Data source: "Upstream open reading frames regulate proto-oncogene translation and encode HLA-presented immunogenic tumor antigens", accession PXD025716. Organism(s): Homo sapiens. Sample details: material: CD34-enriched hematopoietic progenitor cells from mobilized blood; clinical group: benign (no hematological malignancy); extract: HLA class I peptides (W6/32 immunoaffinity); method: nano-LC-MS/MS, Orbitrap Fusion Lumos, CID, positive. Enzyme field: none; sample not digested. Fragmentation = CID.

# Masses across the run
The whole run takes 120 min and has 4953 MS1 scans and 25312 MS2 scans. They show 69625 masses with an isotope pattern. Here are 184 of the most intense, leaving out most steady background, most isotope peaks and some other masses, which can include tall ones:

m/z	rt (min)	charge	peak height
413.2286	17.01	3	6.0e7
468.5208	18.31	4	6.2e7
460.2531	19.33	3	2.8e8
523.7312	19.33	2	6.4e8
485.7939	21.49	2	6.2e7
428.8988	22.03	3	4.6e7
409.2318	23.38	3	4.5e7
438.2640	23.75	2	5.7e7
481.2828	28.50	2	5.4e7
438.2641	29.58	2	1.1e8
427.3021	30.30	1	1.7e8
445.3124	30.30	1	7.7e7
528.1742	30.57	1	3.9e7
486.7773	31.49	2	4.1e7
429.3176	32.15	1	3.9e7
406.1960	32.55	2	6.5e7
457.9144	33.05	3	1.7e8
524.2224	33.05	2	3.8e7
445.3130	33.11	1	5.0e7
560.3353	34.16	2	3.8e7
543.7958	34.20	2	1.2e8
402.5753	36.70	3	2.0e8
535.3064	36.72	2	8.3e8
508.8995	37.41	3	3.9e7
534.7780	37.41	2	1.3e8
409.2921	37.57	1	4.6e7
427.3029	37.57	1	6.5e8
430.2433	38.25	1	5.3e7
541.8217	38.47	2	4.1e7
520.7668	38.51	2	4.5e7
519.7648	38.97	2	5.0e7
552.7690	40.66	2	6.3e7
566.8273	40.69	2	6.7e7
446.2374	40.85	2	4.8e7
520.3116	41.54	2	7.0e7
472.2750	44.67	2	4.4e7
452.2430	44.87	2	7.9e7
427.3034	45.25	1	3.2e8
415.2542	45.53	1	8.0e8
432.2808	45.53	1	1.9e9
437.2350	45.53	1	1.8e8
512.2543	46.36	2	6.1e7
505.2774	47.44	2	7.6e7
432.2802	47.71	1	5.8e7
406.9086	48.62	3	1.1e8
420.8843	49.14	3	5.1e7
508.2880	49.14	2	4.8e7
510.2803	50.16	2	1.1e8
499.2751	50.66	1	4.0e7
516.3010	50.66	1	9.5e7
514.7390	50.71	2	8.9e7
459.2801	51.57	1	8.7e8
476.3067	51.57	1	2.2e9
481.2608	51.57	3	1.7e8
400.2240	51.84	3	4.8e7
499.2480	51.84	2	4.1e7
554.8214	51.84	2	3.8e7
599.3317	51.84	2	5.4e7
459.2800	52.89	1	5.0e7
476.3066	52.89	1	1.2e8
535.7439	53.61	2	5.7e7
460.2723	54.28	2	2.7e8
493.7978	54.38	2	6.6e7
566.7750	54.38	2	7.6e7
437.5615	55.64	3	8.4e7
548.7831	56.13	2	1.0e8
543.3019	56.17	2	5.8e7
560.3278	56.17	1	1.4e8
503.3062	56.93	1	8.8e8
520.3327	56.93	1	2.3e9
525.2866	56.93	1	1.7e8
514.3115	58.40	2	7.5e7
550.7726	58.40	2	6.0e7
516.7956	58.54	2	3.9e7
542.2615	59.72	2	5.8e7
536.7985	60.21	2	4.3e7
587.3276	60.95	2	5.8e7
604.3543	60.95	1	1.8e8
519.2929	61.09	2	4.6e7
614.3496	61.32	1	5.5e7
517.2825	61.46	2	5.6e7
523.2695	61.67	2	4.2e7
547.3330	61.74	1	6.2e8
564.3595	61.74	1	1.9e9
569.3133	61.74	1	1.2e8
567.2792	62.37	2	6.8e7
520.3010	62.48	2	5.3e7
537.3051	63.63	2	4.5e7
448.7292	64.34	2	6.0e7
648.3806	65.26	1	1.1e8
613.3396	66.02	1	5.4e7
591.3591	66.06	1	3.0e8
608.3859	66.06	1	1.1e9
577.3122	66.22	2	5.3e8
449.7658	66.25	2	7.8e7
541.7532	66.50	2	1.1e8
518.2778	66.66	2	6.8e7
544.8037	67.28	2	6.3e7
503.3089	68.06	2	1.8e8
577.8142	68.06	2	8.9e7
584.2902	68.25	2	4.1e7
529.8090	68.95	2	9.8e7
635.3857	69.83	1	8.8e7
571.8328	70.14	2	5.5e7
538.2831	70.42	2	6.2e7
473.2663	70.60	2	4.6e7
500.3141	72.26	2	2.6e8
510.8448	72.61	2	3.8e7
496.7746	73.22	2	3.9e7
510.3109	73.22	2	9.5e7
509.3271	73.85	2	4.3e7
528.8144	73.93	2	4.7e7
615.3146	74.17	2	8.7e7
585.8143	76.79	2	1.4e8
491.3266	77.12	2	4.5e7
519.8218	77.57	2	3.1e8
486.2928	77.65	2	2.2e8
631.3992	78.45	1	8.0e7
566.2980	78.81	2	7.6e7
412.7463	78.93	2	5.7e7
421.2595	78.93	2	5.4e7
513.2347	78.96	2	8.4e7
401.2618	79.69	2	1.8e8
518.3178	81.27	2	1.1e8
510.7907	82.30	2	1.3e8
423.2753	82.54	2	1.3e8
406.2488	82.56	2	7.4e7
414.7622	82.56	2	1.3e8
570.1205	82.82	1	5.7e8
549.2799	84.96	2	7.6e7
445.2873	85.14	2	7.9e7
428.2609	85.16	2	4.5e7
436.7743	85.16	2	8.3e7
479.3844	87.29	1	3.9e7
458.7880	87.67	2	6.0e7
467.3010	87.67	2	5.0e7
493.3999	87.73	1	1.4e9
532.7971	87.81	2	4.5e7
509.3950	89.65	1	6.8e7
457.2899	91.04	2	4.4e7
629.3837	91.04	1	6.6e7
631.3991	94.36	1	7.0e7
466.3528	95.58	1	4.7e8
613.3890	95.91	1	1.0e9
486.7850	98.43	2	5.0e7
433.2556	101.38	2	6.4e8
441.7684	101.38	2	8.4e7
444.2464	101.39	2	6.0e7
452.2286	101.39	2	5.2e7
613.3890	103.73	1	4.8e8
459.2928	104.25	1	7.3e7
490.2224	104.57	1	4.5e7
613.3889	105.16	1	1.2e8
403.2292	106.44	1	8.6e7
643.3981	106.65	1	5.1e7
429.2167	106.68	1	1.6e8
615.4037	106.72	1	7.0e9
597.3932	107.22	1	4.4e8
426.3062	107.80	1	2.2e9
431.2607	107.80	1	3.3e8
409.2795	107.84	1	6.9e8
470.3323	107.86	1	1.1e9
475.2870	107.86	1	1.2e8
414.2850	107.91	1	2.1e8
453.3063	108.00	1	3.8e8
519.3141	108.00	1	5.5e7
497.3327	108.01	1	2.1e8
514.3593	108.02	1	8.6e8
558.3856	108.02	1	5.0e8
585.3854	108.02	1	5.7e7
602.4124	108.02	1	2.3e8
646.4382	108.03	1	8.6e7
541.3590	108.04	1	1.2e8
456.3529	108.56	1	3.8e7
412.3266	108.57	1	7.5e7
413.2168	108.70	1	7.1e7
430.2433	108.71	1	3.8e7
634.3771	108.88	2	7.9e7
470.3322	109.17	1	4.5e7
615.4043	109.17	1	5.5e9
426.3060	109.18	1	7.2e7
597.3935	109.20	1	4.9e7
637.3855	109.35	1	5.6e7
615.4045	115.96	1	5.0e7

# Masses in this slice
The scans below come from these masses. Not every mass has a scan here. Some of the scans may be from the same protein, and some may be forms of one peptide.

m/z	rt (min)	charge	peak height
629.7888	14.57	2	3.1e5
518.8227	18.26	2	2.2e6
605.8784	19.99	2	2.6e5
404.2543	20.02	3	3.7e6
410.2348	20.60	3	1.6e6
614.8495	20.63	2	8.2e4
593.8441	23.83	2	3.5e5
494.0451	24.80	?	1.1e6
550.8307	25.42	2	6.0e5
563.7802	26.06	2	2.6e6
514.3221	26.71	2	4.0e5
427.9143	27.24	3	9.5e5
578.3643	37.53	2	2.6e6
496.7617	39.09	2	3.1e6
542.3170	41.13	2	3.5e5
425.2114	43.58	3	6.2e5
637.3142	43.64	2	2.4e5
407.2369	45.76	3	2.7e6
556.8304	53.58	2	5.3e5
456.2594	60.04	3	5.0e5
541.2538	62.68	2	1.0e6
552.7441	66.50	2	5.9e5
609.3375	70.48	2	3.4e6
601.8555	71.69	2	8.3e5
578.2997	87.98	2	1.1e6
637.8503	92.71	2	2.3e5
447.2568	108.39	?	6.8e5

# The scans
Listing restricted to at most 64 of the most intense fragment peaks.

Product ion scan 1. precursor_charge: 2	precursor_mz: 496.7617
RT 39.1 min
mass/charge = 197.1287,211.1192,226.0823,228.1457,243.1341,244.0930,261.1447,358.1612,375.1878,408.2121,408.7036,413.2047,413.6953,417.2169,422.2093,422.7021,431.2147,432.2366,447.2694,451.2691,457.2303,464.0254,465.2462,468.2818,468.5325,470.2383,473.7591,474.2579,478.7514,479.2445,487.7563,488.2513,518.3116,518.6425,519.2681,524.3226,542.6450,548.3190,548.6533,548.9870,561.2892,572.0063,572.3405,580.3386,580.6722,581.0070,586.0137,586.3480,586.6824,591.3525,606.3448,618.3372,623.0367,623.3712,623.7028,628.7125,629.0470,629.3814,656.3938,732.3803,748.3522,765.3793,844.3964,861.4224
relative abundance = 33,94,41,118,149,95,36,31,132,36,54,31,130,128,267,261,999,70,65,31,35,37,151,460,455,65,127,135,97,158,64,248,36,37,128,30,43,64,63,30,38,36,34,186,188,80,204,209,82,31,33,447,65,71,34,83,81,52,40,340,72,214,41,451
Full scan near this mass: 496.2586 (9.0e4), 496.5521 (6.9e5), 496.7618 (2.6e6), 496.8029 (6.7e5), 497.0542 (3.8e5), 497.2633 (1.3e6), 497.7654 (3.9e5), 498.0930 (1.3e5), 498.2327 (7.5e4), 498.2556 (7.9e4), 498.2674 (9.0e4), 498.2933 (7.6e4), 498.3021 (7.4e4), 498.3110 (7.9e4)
Match: ARFGSVNEL
Match confidence: 99%
Other possibilities: none
Source protein: Zinc finger protein Rlf (RLF, Q13129)
Labelled peaks: y2+ 261.14; y3+ 375.19; y4+ 474.26; y5+ 561.29; y7+ 765.38; b2+ 228.15; b4+ 432.24; b5+ 519.27; b6+ 618.34; b7+ 732.38; b8+ 861.42; b8++ 431.21; y2-H2O+ 243.13; y3-NH3+ 358.16; y4-NH3+ 457.23; y7-NH3+ 748.35; b2-NH3+ 211.12; b8-NH3+ 844.40; b8-H2O++ 422.21; b8-NH3++ 422.70; parent-H2O++ 487.76; parent-NH3++ 488.25; int NE-H2O 226.08; int NE 244.09

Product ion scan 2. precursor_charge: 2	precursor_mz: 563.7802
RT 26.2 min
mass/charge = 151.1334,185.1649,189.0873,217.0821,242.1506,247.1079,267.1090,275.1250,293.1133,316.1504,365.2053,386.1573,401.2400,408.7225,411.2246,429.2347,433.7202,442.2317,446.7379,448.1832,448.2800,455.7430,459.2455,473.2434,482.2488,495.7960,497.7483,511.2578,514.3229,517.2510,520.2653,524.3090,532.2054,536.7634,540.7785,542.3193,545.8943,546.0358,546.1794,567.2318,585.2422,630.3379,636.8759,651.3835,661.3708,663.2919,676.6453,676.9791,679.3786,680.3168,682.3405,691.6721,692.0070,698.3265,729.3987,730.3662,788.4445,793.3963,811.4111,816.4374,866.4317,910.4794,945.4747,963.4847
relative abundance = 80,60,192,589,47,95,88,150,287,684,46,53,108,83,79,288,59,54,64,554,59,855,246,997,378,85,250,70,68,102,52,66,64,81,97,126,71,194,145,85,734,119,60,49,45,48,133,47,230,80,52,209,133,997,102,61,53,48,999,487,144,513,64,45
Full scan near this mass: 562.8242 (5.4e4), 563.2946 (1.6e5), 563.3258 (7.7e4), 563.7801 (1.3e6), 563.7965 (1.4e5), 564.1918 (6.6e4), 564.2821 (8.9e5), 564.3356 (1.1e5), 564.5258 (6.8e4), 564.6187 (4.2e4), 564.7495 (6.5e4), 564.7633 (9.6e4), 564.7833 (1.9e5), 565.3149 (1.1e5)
Match: SEVILHHEY
Match confidence: 99%
Other possibilities: none
Source protein: U5 small nuclear ribonucleoprotein 200 kDa helicase (SNRNP200, O75643)
Labelled peaks: y3+ 448.18; y4+ 585.24; y5+ 698.33; y6+ 811.41; y7+ 910.48; y7++ 455.74; y8++ 520.27; b2+ 217.08; b3+ 316.15; b4+ 429.23; b5+ 542.32; b6+ 679.38; b7+ 816.44; b7++ 408.72; b8+ 945.47; b8++ 473.24; y2-H2O+ 293.11; y4-H2O+ 567.23; y5-H2O+ 680.32; y6-H2O+ 793.40; y7-H2O++ 446.74; y8-H2O++ 511.26; b4-H2O+ 411.22; b5-H2O+ 524.31; b6-H2O+ 661.37; a2+ 189.09; a4+ 401.24; a5+ 514.32; a6+ 651.38; a7+ 788.44; int HE 267.11; int HH 275.13; int LHHE 517.25

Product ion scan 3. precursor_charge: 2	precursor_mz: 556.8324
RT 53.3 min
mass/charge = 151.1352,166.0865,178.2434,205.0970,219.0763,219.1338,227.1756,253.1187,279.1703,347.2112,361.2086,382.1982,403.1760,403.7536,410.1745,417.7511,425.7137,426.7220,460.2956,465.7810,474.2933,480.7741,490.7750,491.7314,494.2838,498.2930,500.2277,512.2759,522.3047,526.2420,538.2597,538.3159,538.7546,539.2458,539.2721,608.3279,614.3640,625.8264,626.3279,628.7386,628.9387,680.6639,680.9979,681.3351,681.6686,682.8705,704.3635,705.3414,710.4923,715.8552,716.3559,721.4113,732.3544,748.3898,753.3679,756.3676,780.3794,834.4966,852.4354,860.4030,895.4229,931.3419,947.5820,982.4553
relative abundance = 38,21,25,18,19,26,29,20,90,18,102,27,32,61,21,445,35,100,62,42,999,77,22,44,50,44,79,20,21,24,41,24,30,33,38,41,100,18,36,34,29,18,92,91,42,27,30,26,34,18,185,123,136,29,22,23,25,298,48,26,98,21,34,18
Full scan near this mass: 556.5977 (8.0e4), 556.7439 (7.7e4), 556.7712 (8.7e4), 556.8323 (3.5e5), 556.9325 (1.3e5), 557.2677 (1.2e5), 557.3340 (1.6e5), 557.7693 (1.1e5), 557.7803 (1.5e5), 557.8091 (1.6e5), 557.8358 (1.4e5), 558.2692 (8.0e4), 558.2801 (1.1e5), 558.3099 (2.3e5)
Match: TRHVNILLF
Match confidence: 99%
Other possibilities: none
Source protein: Serine/threonine-protein kinase B-raf (BRAF, P15056) (or a close relative)
Labelled peaks: y1+ 166.09; y2+ 279.17; b4+ 494.28; b5+ 608.33; b6+ 721.41; b6++ 361.21; b7+ 834.50; b7++ 417.75; b8+ 947.58; b8++ 474.29; b8-NH3++ 465.78; int IL 227.18

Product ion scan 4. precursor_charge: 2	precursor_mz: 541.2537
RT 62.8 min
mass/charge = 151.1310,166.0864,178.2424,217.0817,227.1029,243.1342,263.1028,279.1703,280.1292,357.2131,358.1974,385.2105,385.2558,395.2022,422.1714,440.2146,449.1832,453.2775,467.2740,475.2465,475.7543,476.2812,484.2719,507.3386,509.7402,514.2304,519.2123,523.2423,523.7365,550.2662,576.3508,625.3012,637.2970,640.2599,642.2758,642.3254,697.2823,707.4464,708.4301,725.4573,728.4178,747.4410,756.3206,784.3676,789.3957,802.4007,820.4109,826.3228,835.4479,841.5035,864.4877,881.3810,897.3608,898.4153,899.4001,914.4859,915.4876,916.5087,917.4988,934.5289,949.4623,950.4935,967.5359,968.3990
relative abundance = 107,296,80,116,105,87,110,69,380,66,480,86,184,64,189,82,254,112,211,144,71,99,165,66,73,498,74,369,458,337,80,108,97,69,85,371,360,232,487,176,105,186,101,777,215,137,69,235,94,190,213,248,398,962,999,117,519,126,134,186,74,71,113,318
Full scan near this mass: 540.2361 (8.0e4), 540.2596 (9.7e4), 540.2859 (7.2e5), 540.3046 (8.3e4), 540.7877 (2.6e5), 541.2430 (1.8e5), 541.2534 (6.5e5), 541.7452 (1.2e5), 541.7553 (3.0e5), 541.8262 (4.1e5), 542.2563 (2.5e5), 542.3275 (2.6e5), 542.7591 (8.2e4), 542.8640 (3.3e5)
Match: EYFKSFNF
Match confidence: 99%
Other possibilities: none
Source protein: UPF0462 protein C4orf33 (C4orf33, Q8N1A6)
Labelled peaks: y1+ 166.09; y2+ 280.13; y4+ 514.23; y5+ 642.33; y6+ 789.40; y6++ 395.20; y2-NH3+ 263.10; y5-NH3+ 625.30; b3-H2O+ 422.17; b4-H2O+ 550.27; b5-H2O+ 637.30; b6-H2O+ 784.37; b7-H2O+ 898.42; b7-NH3+ 899.40

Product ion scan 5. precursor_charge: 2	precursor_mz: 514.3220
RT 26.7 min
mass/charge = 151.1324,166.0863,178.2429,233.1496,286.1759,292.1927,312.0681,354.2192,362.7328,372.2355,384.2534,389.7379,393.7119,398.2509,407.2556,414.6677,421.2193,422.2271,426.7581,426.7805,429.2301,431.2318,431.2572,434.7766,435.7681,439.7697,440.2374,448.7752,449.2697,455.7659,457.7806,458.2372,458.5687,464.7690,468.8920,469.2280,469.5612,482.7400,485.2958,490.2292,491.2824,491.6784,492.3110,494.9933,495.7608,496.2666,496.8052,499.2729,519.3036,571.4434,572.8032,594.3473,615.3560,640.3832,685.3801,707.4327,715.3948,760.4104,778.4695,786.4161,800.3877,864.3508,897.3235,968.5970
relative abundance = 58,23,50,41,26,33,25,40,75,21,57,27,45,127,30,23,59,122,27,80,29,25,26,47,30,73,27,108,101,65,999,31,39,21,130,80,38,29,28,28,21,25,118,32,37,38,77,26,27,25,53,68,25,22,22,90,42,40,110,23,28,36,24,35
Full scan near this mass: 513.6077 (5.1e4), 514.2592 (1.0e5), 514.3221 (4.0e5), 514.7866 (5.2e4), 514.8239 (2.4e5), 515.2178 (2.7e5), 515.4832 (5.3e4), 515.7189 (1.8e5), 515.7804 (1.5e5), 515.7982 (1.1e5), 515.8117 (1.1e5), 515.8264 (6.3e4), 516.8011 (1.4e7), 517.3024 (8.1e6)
Match: RRAQVLATI
Match confidence: 99%
Other possibilities: none
Source protein: Proline and serine-rich protein 2 (PROSER2, Q86WR7)
Labelled peaks: y2+ 233.15; b6++ 362.73; b7++ 398.25; b8++ 448.78; y3-H2O+ 286.18; b5-NH3+ 594.35; b6-NH3+ 707.43; b6-NH3++ 354.22; b7-NH3+ 778.47; b7-NH3++ 389.74; b8-H2O++ 439.77

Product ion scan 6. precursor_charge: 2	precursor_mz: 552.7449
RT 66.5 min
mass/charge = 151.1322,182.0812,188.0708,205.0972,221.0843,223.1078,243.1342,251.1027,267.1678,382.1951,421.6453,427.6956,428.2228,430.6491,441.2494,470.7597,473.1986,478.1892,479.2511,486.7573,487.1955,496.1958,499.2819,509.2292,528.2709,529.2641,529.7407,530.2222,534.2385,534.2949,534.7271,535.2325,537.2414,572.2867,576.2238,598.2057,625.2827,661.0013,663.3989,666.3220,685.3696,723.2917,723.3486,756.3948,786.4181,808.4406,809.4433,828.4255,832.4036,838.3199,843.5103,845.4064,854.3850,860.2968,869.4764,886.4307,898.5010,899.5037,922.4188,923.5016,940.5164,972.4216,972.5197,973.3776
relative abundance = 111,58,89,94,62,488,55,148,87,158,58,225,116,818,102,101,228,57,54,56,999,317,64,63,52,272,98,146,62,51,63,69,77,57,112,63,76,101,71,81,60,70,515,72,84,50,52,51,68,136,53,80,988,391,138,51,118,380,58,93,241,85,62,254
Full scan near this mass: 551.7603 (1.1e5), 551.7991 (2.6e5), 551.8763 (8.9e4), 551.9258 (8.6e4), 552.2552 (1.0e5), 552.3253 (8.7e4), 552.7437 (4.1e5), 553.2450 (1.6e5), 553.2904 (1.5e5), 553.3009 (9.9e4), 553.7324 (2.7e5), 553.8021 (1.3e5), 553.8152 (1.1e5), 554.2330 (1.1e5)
Match: none found

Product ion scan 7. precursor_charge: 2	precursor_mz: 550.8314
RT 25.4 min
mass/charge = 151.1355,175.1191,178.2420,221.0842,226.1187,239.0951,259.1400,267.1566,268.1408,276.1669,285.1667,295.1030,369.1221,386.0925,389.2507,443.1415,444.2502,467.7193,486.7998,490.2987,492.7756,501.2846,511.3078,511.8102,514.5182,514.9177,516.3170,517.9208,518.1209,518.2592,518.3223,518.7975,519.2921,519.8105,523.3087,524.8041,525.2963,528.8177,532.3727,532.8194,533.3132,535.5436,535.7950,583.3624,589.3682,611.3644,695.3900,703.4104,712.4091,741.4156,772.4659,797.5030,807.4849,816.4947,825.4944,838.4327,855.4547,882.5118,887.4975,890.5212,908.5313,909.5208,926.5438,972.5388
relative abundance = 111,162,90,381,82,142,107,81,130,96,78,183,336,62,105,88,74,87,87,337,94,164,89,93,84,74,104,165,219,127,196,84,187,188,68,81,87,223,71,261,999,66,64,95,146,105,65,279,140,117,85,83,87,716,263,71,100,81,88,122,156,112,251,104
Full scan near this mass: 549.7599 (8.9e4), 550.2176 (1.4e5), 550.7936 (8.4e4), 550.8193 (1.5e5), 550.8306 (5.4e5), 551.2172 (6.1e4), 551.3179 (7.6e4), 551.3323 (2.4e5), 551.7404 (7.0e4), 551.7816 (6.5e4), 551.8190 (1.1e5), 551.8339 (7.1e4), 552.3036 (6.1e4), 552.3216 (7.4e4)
Match: QRLNVTITR
Match confidence: 99%
Other possibilities: none
Source protein: Probable helicase senataxin (SETX, Q7Z333)
Labelled peaks: y1+ 175.12; y2+ 276.17; y3+ 389.25; y4+ 490.30; y5+ 589.37; y6+ 703.41; y7+ 816.49; y8++ 486.80; b2+ 285.17; b5+ 611.36; b6+ 712.41; b7+ 825.49; b8+ 926.54; y2-NH3+ 259.14; b2-H2O+ 267.16; b2-NH3+ 268.14; b6-NH3+ 695.39; b7-H2O+ 807.48; b8-H2O+ 908.53; b8-NH3+ 909.52; a7+ 797.50

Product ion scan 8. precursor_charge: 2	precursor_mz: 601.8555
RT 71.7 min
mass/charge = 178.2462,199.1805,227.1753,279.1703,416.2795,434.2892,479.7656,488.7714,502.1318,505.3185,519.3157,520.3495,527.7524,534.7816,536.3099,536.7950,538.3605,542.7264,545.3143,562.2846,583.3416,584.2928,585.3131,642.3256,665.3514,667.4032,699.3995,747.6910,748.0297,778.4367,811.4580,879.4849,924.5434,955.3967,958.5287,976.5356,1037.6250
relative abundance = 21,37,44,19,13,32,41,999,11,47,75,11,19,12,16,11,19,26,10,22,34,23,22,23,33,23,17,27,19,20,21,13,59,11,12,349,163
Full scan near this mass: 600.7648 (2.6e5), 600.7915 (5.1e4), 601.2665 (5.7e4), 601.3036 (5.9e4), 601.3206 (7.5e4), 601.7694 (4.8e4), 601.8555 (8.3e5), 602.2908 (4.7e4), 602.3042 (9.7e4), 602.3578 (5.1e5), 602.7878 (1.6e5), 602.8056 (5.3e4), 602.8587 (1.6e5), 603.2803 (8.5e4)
Match: ILPTLEKELF
Match confidence: 99%
Other possibilities: none
Source protein: Caspase activity and apoptosis inhibitor 1 (CAAP1, Q9H8G2)
Labelled peaks: y2+ 279.17; y4+ 536.31; y5+ 665.35; y6+ 778.44; y7+ 879.48; y8+ 976.54; y8++ 488.77; y9++ 545.31; b2+ 227.18; b5+ 538.36; b6+ 667.40; b8+ 924.54; b9+ 1037.63; b9++ 519.32; y8-H2O+ 958.53; y8-H2O++ 479.77; y9-NH3++ 536.80; b5-H2O+ 520.35; a2+ 199.18

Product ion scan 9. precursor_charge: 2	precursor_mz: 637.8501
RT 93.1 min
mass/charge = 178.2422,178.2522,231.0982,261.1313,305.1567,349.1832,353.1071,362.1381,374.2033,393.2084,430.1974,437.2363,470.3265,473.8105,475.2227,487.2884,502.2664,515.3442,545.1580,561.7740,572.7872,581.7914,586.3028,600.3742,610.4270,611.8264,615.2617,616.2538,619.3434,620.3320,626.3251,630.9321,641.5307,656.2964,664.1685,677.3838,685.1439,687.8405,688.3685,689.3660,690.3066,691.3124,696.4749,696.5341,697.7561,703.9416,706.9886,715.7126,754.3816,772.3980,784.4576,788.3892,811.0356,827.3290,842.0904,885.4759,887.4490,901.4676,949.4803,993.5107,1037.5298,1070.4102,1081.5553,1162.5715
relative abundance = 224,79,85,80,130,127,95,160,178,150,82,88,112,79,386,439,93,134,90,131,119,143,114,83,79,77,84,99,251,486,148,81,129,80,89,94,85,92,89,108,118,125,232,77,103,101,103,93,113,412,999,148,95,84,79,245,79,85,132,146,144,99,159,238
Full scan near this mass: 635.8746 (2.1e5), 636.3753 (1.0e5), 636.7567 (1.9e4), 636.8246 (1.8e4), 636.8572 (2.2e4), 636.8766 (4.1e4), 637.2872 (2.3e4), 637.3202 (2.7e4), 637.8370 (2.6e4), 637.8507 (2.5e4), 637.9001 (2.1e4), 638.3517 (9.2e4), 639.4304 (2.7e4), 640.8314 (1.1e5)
Match: none found

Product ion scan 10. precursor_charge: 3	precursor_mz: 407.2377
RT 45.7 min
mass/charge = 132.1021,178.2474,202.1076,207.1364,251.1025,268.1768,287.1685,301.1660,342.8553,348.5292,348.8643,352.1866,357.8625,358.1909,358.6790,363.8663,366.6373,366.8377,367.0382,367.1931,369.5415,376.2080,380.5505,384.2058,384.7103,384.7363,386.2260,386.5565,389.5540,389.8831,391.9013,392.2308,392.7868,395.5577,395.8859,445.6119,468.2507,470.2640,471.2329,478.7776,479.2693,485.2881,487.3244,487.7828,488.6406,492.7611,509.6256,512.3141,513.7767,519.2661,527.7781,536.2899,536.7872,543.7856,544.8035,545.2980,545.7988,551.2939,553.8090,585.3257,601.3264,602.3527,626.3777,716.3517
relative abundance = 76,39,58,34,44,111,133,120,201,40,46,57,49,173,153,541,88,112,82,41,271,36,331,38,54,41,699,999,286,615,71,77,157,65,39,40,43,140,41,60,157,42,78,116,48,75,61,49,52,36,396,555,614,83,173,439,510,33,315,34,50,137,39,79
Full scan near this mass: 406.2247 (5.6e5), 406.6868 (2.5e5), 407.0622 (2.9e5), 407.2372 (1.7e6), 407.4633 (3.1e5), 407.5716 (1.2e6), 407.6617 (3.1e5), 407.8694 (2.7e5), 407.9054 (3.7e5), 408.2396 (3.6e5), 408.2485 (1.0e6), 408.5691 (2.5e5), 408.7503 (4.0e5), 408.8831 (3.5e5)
Match: KRFWDKLNL
Match confidence: 98%
Other possibilities: none
Source protein: Probable helicase senataxin (SETX, Q7Z333)
Labelled peaks: y1+ 132.10; y4+ 487.32; y5+ 602.35; y7++ 468.25; b5++ 367.19; b7++ 487.78; b8++ 544.80; y5-NH3+ 585.33; b2-NH3+ 268.18; b4-NH3+ 601.33; b4-NH3++ 301.17; b5-NH3+ 716.35; b5-H2O++ 358.19; b5-NH3++ 358.68; b7-H2O++ 478.78; b7-NH3++ 479.27; b8-NH3++ 536.29; b8-NH3++ isotope 536.79

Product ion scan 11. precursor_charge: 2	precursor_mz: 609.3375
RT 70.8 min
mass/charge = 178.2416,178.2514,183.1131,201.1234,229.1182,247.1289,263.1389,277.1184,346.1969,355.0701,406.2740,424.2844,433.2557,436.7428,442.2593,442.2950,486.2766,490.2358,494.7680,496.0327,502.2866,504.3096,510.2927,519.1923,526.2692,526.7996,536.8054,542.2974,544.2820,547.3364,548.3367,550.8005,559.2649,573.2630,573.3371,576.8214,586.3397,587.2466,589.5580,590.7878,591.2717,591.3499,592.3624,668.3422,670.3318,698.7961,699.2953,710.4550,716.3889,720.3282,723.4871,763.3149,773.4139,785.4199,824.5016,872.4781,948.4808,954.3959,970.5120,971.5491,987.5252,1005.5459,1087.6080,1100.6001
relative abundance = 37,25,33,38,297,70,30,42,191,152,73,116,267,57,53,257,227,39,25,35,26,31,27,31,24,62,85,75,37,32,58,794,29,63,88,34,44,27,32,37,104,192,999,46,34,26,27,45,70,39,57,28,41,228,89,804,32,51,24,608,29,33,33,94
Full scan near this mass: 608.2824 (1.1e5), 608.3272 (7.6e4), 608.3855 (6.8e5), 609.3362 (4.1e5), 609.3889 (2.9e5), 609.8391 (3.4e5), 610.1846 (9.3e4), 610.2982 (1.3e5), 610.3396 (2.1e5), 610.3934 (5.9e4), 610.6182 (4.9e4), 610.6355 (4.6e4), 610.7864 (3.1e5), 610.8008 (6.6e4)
Match: RLYPWGVVEV
Match confidence: 99%
Other possibilities: none
Source protein: Septin-2 (SEPTIN2, Q15019)
Labelled peaks: y2+ 247.13; y3+ 346.20; y5+ 502.29; y7+ 785.42; y8+ 948.48; b3+ 433.26; b5+ 716.39; b6+ 773.41; b7+ 872.48; b7++ 436.74; b8+ 971.55; b8++ 486.28; b9++ 550.80; y2-H2O+ 229.12; int PWGVVE 668.34

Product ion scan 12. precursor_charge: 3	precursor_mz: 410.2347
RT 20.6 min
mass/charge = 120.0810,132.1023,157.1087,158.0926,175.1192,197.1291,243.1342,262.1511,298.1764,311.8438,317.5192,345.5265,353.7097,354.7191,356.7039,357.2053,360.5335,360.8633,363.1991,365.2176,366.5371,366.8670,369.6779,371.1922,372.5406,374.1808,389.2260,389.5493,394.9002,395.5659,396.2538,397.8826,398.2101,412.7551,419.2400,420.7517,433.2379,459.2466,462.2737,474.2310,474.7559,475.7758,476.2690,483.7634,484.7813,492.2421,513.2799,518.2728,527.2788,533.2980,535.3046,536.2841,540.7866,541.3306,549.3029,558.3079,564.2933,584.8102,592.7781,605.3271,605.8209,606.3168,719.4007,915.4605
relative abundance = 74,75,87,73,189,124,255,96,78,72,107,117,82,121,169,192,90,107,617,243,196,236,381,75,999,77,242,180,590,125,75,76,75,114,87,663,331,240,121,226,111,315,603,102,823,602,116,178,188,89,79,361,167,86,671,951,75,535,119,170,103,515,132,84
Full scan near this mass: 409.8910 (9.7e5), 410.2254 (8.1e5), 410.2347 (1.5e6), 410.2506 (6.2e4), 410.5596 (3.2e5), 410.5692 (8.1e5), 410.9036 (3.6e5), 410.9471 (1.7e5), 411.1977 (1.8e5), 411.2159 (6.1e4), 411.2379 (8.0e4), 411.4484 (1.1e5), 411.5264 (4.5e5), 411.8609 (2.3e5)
Match: RRNVWKQEL
Match confidence: 99%
Other possibilities: none
Source protein: UPF0462 protein C4orf33 (C4orf33, Q8N1A6)
Labelled peaks: y1+ 132.10; b2++ 157.11; b5++ 356.70; b6++ 420.75; b7++ 484.78; b8++ 549.30; y2-H2O+ 243.13; y3-H2O+ 371.19; b7-H2O++ 475.78; b7-NH3++ 476.27; b8-NH3++ 540.79
Further peaks fit a co-eluting peptide: RRYFLETSR (3+, m/z 409.89): y1+ 175.12; y2+ 262.15; y3+ 363.20; y4+ 492.24; y5+ 605.33; y7+ 915.46

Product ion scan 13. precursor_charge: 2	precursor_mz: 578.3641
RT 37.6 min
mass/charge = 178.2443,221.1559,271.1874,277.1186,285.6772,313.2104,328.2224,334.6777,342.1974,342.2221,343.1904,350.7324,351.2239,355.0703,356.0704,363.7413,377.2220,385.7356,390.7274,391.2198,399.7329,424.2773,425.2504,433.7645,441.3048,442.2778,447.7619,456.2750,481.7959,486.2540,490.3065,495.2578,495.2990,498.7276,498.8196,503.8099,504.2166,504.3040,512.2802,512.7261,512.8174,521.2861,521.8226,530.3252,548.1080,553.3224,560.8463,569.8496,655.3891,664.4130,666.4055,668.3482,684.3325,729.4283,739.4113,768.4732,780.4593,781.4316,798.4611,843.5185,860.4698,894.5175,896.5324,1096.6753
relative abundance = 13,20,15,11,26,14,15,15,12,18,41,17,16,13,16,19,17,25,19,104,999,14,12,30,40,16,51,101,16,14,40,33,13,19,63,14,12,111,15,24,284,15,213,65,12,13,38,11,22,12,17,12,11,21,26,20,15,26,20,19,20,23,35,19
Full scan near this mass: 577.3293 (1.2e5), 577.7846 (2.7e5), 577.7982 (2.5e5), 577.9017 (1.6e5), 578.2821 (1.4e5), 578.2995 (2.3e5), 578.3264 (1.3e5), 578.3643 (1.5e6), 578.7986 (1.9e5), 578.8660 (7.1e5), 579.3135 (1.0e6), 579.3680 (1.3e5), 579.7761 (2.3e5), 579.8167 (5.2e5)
Match: RRKEIDLLL
Match confidence: 99%
Other possibilities: none
Source protein: U5 small nuclear ribonucleoprotein 200 kDa helicase (SNRNP200, O75643)
Labelled peaks: y7+ 843.52; b2+ 313.21; b3+ 441.30; b4++ 285.68; b5++ 342.22; b6+ 798.46; b6++ 399.73; b7++ 456.28; b8++ 512.82; b3-NH3+ 424.28; b4-NH3+ 553.32; b5-NH3+ 666.41; b6-NH3+ 781.43; b6-H2O++ 390.73; b6-NH3++ 391.22; b7-NH3+ 894.52; b7-NH3++ 447.76; b8-H2O++ 503.81; b8-NH3++ 504.30; parent-NH3++ 569.85; int KEID 486.25

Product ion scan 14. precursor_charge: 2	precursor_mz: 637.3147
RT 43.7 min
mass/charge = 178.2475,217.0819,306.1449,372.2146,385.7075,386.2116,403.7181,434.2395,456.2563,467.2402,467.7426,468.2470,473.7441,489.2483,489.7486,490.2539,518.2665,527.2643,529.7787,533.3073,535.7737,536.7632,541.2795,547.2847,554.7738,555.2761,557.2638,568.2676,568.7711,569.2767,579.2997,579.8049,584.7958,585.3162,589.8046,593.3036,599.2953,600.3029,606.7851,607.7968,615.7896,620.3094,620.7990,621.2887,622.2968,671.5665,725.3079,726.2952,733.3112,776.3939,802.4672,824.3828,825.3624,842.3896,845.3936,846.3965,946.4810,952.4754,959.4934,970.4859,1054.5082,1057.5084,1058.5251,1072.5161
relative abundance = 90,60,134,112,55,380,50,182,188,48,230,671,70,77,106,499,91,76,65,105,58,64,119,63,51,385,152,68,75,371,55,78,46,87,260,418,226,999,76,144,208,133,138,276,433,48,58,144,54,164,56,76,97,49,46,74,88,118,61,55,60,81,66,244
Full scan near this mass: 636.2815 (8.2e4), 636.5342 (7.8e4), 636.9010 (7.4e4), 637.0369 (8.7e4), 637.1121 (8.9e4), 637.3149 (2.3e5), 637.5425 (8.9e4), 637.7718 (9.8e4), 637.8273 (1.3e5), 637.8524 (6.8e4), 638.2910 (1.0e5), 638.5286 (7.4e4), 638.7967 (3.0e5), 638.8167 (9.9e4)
Match: SEVILHHEYF
Match confidence: 90%
Other possibilities: none
Source protein: U5 small nuclear ribonucleoprotein 200 kDa helicase (SNRNP200, O75643)
Labelled peaks: y6+ 845.39; b2+ 217.08; b9++ 554.77; y9-H2O++ 584.80

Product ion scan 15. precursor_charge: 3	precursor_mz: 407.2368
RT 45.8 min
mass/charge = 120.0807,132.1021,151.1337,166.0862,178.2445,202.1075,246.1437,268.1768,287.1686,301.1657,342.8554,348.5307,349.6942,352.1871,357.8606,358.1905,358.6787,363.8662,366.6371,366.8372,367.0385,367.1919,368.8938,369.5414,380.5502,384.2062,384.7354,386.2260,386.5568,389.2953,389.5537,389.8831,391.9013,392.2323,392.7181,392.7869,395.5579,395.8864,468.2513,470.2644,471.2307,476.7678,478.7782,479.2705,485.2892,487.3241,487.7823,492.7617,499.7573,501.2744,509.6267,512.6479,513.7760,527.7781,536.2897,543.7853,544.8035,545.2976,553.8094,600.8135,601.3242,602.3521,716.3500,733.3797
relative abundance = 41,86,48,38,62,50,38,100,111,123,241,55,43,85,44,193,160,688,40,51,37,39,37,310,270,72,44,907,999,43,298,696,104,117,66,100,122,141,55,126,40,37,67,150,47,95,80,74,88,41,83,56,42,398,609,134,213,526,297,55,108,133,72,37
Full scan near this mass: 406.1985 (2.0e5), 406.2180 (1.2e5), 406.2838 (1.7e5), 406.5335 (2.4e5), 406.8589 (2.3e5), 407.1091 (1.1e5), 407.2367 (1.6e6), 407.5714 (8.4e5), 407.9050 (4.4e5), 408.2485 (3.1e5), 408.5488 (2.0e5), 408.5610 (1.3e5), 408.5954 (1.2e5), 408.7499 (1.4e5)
Same precursor as scan 10 and at about the same time. Shared peaks include scan 10's b5++, b7++, b8++, y1+, y4+, y5+ and y7++.
Match: KRFWDKLNL
Match confidence: 99%
Other possibilities: none
Source protein: Probable helicase senataxin (SETX, Q7Z333)
Labelled peaks: y1+ 132.10; y2+ 246.14; y4+ 487.32; y5+ 602.35; y7++ 468.25; b5+ 733.38; b5++ 367.19; b7++ 487.78; b8++ 544.80; b2-NH3+ 268.18; b4-NH3+ 601.32; b4-NH3++ 301.17; b5-NH3+ 716.35; b5-H2O++ 358.19; b5-NH3++ 358.68; b7-H2O++ 478.78; b7-NH3++ 479.27; b8-NH3++ 536.29; imm(F) 120.08

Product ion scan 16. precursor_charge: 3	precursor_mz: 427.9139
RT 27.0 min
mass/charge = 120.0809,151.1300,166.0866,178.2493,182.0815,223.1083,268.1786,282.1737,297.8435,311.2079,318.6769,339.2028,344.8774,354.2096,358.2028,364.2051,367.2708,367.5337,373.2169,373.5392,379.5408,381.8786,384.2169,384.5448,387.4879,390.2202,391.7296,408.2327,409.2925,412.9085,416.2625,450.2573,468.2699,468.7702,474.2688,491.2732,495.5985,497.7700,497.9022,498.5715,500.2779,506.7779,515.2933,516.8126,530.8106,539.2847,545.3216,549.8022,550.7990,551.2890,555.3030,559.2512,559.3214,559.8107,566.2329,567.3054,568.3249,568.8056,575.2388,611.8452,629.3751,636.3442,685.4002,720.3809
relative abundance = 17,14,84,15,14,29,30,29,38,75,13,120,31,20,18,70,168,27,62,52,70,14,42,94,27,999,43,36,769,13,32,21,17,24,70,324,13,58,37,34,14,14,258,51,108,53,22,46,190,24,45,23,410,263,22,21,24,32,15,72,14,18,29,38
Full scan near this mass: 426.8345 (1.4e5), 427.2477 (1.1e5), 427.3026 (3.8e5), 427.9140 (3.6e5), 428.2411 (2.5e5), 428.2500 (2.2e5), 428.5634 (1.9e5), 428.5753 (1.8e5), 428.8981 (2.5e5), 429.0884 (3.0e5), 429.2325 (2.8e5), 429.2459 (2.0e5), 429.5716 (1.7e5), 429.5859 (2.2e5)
Match: RRWGPNVQRL
Match confidence: 90%
Other possibilities: none
Source protein: Protein Jumonji (JARID2, Q92833)
Labelled peaks: y3+ 416.26; y5+ 629.38; b8++ 497.77; b4-NH3+ 539.28; b5-NH3+ 636.34; b5-NH3++ 318.68; b9-NH3++ 567.31

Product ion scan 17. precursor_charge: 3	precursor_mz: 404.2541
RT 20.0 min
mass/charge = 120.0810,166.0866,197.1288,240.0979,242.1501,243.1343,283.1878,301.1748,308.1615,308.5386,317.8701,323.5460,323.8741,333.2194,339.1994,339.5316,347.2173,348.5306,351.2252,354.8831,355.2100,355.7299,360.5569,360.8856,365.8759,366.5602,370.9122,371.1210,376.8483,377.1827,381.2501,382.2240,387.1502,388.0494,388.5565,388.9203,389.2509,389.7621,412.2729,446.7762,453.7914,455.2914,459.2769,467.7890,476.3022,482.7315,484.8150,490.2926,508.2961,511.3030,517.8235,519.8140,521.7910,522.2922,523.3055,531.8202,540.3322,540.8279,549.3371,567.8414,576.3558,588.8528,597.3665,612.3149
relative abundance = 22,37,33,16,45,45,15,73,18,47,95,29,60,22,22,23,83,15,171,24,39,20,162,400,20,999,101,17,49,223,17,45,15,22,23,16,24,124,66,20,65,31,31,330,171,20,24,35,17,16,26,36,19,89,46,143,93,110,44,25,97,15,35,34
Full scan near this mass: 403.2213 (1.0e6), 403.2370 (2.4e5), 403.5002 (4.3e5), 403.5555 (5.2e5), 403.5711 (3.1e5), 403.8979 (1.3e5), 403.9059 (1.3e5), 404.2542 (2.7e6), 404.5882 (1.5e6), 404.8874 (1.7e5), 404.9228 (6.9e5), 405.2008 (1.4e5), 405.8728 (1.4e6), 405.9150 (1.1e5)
Match: RRLRQLQQL
Match confidence: 98%
Other possibilities: none
Source protein: U4/U6.U5 tri-snRNP-associated protein 1 (SART1, O43290)
Labelled peaks: b5++ 355.73; b6++ 412.27; b7++ 476.30; b8++ 540.33; y2-H2O+ 242.15; y2-NH3+ 243.13; b4-NH3++ 283.19; b5-NH3++ 347.22; b7-NH3++ 467.79; b8-NH3++ 531.82

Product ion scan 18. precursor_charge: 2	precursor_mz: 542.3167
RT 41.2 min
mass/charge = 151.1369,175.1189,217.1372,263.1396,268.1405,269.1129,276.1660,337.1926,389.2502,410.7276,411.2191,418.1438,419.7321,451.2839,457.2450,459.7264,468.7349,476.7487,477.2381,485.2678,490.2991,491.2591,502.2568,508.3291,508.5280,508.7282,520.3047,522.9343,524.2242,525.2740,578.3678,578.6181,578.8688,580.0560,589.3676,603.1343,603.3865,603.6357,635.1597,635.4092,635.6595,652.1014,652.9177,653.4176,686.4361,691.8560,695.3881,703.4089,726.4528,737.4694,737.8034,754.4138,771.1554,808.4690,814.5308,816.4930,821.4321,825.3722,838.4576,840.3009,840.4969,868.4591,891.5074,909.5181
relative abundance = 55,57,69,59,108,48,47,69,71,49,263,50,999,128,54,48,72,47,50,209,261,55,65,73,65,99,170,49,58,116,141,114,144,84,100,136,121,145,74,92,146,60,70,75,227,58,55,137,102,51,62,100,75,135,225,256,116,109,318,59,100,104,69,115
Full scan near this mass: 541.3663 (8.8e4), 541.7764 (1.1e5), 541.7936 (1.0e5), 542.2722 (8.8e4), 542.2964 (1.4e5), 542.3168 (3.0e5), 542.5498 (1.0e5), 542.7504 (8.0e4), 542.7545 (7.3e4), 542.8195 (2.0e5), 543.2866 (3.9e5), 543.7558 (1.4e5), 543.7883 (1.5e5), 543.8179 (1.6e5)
Against scan 7, the neutral mass is about 17.03 Da lighter. Shared peaks include scan 7's y1+, y2+, y3+, y4+, y5+, y6+ and y7+. Shifted by that mass: scan 7's b2+ to 268.14, b6+ to 695.39, b7+ to 808.47, b8+ to 909.52.
Match: [Gln->pyro-Glu]-QRLNVTITR
Match confidence: 99%
Other possibilities: none
Source protein: Probable helicase senataxin (SETX, Q7Z333)
Labelled peaks: y1+ 175.12; y2+ 276.17; y3+ 389.25; y4+ 490.30; y5+ 589.37; y6+ 703.41; y7+ 816.49; b2+ 268.14; b6+ 695.39; b7+ 808.47; b8+ 909.52; b8-H2O+ 891.51

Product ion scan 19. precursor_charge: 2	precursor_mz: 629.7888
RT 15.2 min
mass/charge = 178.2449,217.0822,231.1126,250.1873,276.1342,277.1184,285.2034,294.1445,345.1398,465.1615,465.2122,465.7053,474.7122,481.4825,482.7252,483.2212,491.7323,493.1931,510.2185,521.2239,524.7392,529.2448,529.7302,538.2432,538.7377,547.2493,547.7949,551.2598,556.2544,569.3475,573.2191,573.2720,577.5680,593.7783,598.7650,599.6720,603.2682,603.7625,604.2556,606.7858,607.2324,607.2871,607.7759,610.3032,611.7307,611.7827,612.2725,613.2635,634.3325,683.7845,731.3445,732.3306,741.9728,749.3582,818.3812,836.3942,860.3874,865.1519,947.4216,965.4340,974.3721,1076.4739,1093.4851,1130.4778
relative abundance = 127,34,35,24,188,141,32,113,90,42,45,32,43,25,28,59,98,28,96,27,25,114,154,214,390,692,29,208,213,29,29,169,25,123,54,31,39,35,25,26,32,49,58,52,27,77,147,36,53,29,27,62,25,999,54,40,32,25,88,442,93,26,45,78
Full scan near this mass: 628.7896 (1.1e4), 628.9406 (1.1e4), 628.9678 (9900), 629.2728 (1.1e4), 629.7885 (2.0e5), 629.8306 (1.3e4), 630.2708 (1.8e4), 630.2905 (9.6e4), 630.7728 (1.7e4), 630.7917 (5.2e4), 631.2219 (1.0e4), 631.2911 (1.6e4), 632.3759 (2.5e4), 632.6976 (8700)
Match: KRYGEDSEQF
Match confidence: 99%
Other possibilities: none
Source protein: Renin receptor (ATP6AP2, O75787)
Labelled peaks: y2+ 294.14; y4+ 510.22; y8+ 974.37; y9+ 1130.48; b2+ 285.20; b5+ 634.33; b6+ 749.36; b7+ 836.39; b8+ 965.43; b8++ 483.22; b9+ 1093.49; b9++ 547.25; y2-H2O+ 276.13; y2-NH3+ 277.12; y4-NH3+ 493.19; y5-H2O+ 607.23; b6-H2O+ 731.34; b6-NH3+ 732.33; b7-H2O+ 818.38; b8-H2O+ 947.42; b8-NH3++ 474.71; b9-NH3+ 1076.47; b9-H2O++ 538.24; b9-NH3++ 538.74; int SE 217.08; int SEQ 345.14; int YGED 465.16

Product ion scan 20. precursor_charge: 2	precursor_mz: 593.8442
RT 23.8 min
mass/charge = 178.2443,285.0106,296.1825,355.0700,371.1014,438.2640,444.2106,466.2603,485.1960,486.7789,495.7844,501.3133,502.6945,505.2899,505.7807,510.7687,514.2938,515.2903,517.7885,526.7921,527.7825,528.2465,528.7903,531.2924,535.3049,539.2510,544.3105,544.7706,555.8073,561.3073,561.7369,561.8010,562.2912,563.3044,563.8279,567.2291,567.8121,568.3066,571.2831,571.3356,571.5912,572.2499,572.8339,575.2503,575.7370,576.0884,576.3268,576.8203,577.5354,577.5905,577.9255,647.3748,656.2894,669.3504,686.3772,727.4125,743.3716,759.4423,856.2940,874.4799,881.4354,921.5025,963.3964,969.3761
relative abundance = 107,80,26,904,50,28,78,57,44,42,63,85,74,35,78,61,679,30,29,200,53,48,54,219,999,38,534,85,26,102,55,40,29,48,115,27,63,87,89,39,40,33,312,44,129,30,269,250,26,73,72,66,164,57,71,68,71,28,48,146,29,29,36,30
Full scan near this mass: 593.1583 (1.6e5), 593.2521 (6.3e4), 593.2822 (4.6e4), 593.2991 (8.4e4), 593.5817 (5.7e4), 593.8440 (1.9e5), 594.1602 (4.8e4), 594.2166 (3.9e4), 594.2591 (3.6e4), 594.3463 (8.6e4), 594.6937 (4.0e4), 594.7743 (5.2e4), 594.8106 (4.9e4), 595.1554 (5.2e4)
Match: RRFPEQVRV
Match confidence: 98%
Other possibilities: none
Source protein: CDP-diacylglycerol--glycerol-3-phosphate 3-phosphatidyltransferase, mitochondrial (PGS1, Q32NB8)
Labelled peaks: y4+ 501.31; y6+ 727.41; y7+ 874.48; b5+ 686.38; b8++ 535.30; b2-NH3+ 296.18; b5-NH3+ 669.35; b8-NH3++ 526.79

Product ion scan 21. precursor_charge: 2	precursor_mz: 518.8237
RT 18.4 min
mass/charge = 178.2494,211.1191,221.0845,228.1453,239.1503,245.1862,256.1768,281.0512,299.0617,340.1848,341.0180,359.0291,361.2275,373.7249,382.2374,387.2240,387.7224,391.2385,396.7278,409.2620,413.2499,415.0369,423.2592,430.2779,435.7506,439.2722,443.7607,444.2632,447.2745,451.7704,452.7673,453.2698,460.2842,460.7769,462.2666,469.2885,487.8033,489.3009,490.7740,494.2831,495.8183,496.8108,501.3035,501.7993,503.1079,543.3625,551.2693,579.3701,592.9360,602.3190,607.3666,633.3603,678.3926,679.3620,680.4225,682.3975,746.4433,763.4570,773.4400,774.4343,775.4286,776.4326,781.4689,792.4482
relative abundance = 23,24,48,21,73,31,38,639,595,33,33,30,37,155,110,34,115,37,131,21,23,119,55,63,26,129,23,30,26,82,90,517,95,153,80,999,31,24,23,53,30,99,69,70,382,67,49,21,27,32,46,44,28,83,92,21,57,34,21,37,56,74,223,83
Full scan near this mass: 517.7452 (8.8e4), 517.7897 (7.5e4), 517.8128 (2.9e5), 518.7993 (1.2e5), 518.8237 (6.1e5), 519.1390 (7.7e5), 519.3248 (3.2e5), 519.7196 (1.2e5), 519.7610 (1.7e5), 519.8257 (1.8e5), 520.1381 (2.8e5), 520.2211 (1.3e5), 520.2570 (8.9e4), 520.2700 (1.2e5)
Match: VRTHIRVGV
Match confidence: 99%
Other possibilities: none
Source protein: Guanine nucleotide-binding protein-like 3-like protein (GNL3L, Q9NVN8)
Labelled peaks: y4+ 430.28; y5+ 543.36; y6+ 680.42; y7+ 781.47; y7++ 391.24; y8++ 469.29; b2+ 256.18; b4+ 494.28; b5+ 607.37; b6++ 382.24; b8++ 460.28; y4-NH3+ 413.25; y8-NH3++ 460.78; b2-NH3+ 239.15; b6-NH3+ 746.44; b6-NH3++ 373.72; b7-NH3++ 423.26; b8-NH3++ 451.77; a5+ 579.37

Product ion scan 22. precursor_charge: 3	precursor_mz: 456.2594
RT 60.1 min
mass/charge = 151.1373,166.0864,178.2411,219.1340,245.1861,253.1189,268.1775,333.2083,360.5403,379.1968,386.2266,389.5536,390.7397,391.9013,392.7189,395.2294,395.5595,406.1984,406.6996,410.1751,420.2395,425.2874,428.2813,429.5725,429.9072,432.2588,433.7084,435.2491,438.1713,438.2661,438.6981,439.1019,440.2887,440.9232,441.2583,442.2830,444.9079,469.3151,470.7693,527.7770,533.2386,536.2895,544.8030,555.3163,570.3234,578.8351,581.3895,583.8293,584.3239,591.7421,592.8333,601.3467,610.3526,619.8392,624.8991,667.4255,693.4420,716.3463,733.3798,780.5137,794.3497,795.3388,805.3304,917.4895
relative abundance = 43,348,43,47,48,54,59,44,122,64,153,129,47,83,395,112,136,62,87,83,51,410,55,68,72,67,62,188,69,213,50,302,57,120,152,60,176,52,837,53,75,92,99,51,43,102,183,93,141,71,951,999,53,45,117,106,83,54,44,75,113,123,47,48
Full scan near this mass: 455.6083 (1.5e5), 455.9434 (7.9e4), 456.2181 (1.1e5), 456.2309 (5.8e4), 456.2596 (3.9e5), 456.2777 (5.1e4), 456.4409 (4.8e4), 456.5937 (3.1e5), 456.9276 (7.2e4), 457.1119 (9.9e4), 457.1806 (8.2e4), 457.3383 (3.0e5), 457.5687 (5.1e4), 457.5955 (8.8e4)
Match: KRFWDKLNLF
Match confidence: 90%
Other possibilities: none
Source protein: Probable helicase senataxin (SETX, Q7Z333)
Labelled peaks: y1+ 166.09; y9++ 619.84; b5+ 733.38; b8++ 544.80; b9++ 601.35; y7-H2O+ 917.49; b2-NH3+ 268.18; b5-NH3+ 716.35; b8-NH3++ 536.29; b9-NH3++ 592.83; int KLNL 469.32

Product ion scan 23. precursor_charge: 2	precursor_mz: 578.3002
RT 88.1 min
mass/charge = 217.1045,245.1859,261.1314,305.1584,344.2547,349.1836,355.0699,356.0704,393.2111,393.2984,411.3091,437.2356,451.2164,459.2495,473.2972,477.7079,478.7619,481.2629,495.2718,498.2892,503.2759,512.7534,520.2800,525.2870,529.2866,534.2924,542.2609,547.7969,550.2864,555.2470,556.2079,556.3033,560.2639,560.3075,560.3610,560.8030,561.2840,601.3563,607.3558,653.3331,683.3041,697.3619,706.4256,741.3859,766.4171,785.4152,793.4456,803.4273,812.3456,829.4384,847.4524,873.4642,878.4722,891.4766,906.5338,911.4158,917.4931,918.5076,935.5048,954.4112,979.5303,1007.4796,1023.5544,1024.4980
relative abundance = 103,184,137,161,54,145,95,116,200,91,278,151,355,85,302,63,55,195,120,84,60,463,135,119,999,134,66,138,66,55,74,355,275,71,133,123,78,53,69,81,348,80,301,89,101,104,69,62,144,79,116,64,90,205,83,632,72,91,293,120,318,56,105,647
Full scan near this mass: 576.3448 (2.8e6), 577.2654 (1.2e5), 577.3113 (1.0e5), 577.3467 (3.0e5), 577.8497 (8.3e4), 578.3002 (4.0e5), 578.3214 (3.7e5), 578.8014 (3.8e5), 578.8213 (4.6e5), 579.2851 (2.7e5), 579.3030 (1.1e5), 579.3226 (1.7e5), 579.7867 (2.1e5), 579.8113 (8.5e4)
Match: YYDLQEVLL
Match confidence: 99%
Other possibilities: none
Source protein: Probable helicase senataxin (SETX, Q7Z333)
Labelled peaks: y2+ 245.19; y3+ 344.25; y4+ 473.30; y5+ 601.36; b4+ 555.25; b5+ 683.30; b6+ 812.35; b7+ 911.42; b8+ 1024.50; b8-NH3+ 1007.48

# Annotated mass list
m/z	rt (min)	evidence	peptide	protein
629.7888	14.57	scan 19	KRYGEDSEQF	ATP6AP2
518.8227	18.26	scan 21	VRTHIRVGV	GNL3L
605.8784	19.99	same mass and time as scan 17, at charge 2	RRLRQLQQL	SART1
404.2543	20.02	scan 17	RRLRQLQQL	SART1
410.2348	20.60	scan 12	RRNVWKQEL	C4orf33
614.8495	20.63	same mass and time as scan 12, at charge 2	RRNVWKQEL	C4orf33
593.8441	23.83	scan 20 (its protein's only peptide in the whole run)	RRFPEQVRV	PGS1 (rests on one peptide)
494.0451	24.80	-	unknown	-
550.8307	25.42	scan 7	QRLNVTITR	SETX
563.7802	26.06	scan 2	SEVILHHEY	SNRNP200
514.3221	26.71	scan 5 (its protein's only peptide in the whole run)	RRAQVLATI	PROSER2 (rests on one peptide)
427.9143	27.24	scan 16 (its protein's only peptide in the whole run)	RRWGPNVQRL	JARID2 (rests on one peptide)
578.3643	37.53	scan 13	RRKEIDLLL	SNRNP200
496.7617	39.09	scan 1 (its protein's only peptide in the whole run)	ARFGSVNEL	RLF (rests on one peptide)
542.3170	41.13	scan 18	[Gln->pyro-Glu]-QRLNVTITR	SETX
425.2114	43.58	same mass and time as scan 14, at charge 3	SEVILHHEYF	SNRNP200
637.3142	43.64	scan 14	SEVILHHEYF	SNRNP200
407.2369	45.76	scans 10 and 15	KRFWDKLNL	SETX
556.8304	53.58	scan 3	TRHVNILLF	BRAF (or a close relative)
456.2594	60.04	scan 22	KRFWDKLNLF	SETX
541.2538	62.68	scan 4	EYFKSFNF	C4orf33
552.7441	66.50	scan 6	unknown	-
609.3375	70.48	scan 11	RLYPWGVVEV	SEPTIN2
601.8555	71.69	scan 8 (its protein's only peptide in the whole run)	ILPTLEKELF	CAAP1 (rests on one peptide)
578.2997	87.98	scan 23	YYDLQEVLL	SETX
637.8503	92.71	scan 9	unknown	-
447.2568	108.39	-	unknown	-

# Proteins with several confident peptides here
- Scans 2, 13 and 14: 3 peptides of U5 small nuclear ribonucleoprotein 200 kDa helicase (SNRNP200, O75643). These scans cover residues 153-161 and 1230-1239 of its 2136 residues.
- Scans 4 and 12: 2 peptides of UPF0462 protein C4orf33 (C4orf33, Q8N1A6). These scans cover residues 93-101 and 169-176 of its 199 residues.
- Scans 7, 10, 15, 18, 22 and 23: 4 peptides of Probable helicase senataxin (SETX, Q7Z333). These scans cover residues 186-194, 556-565 and 2406-2414 of its 2677 residues.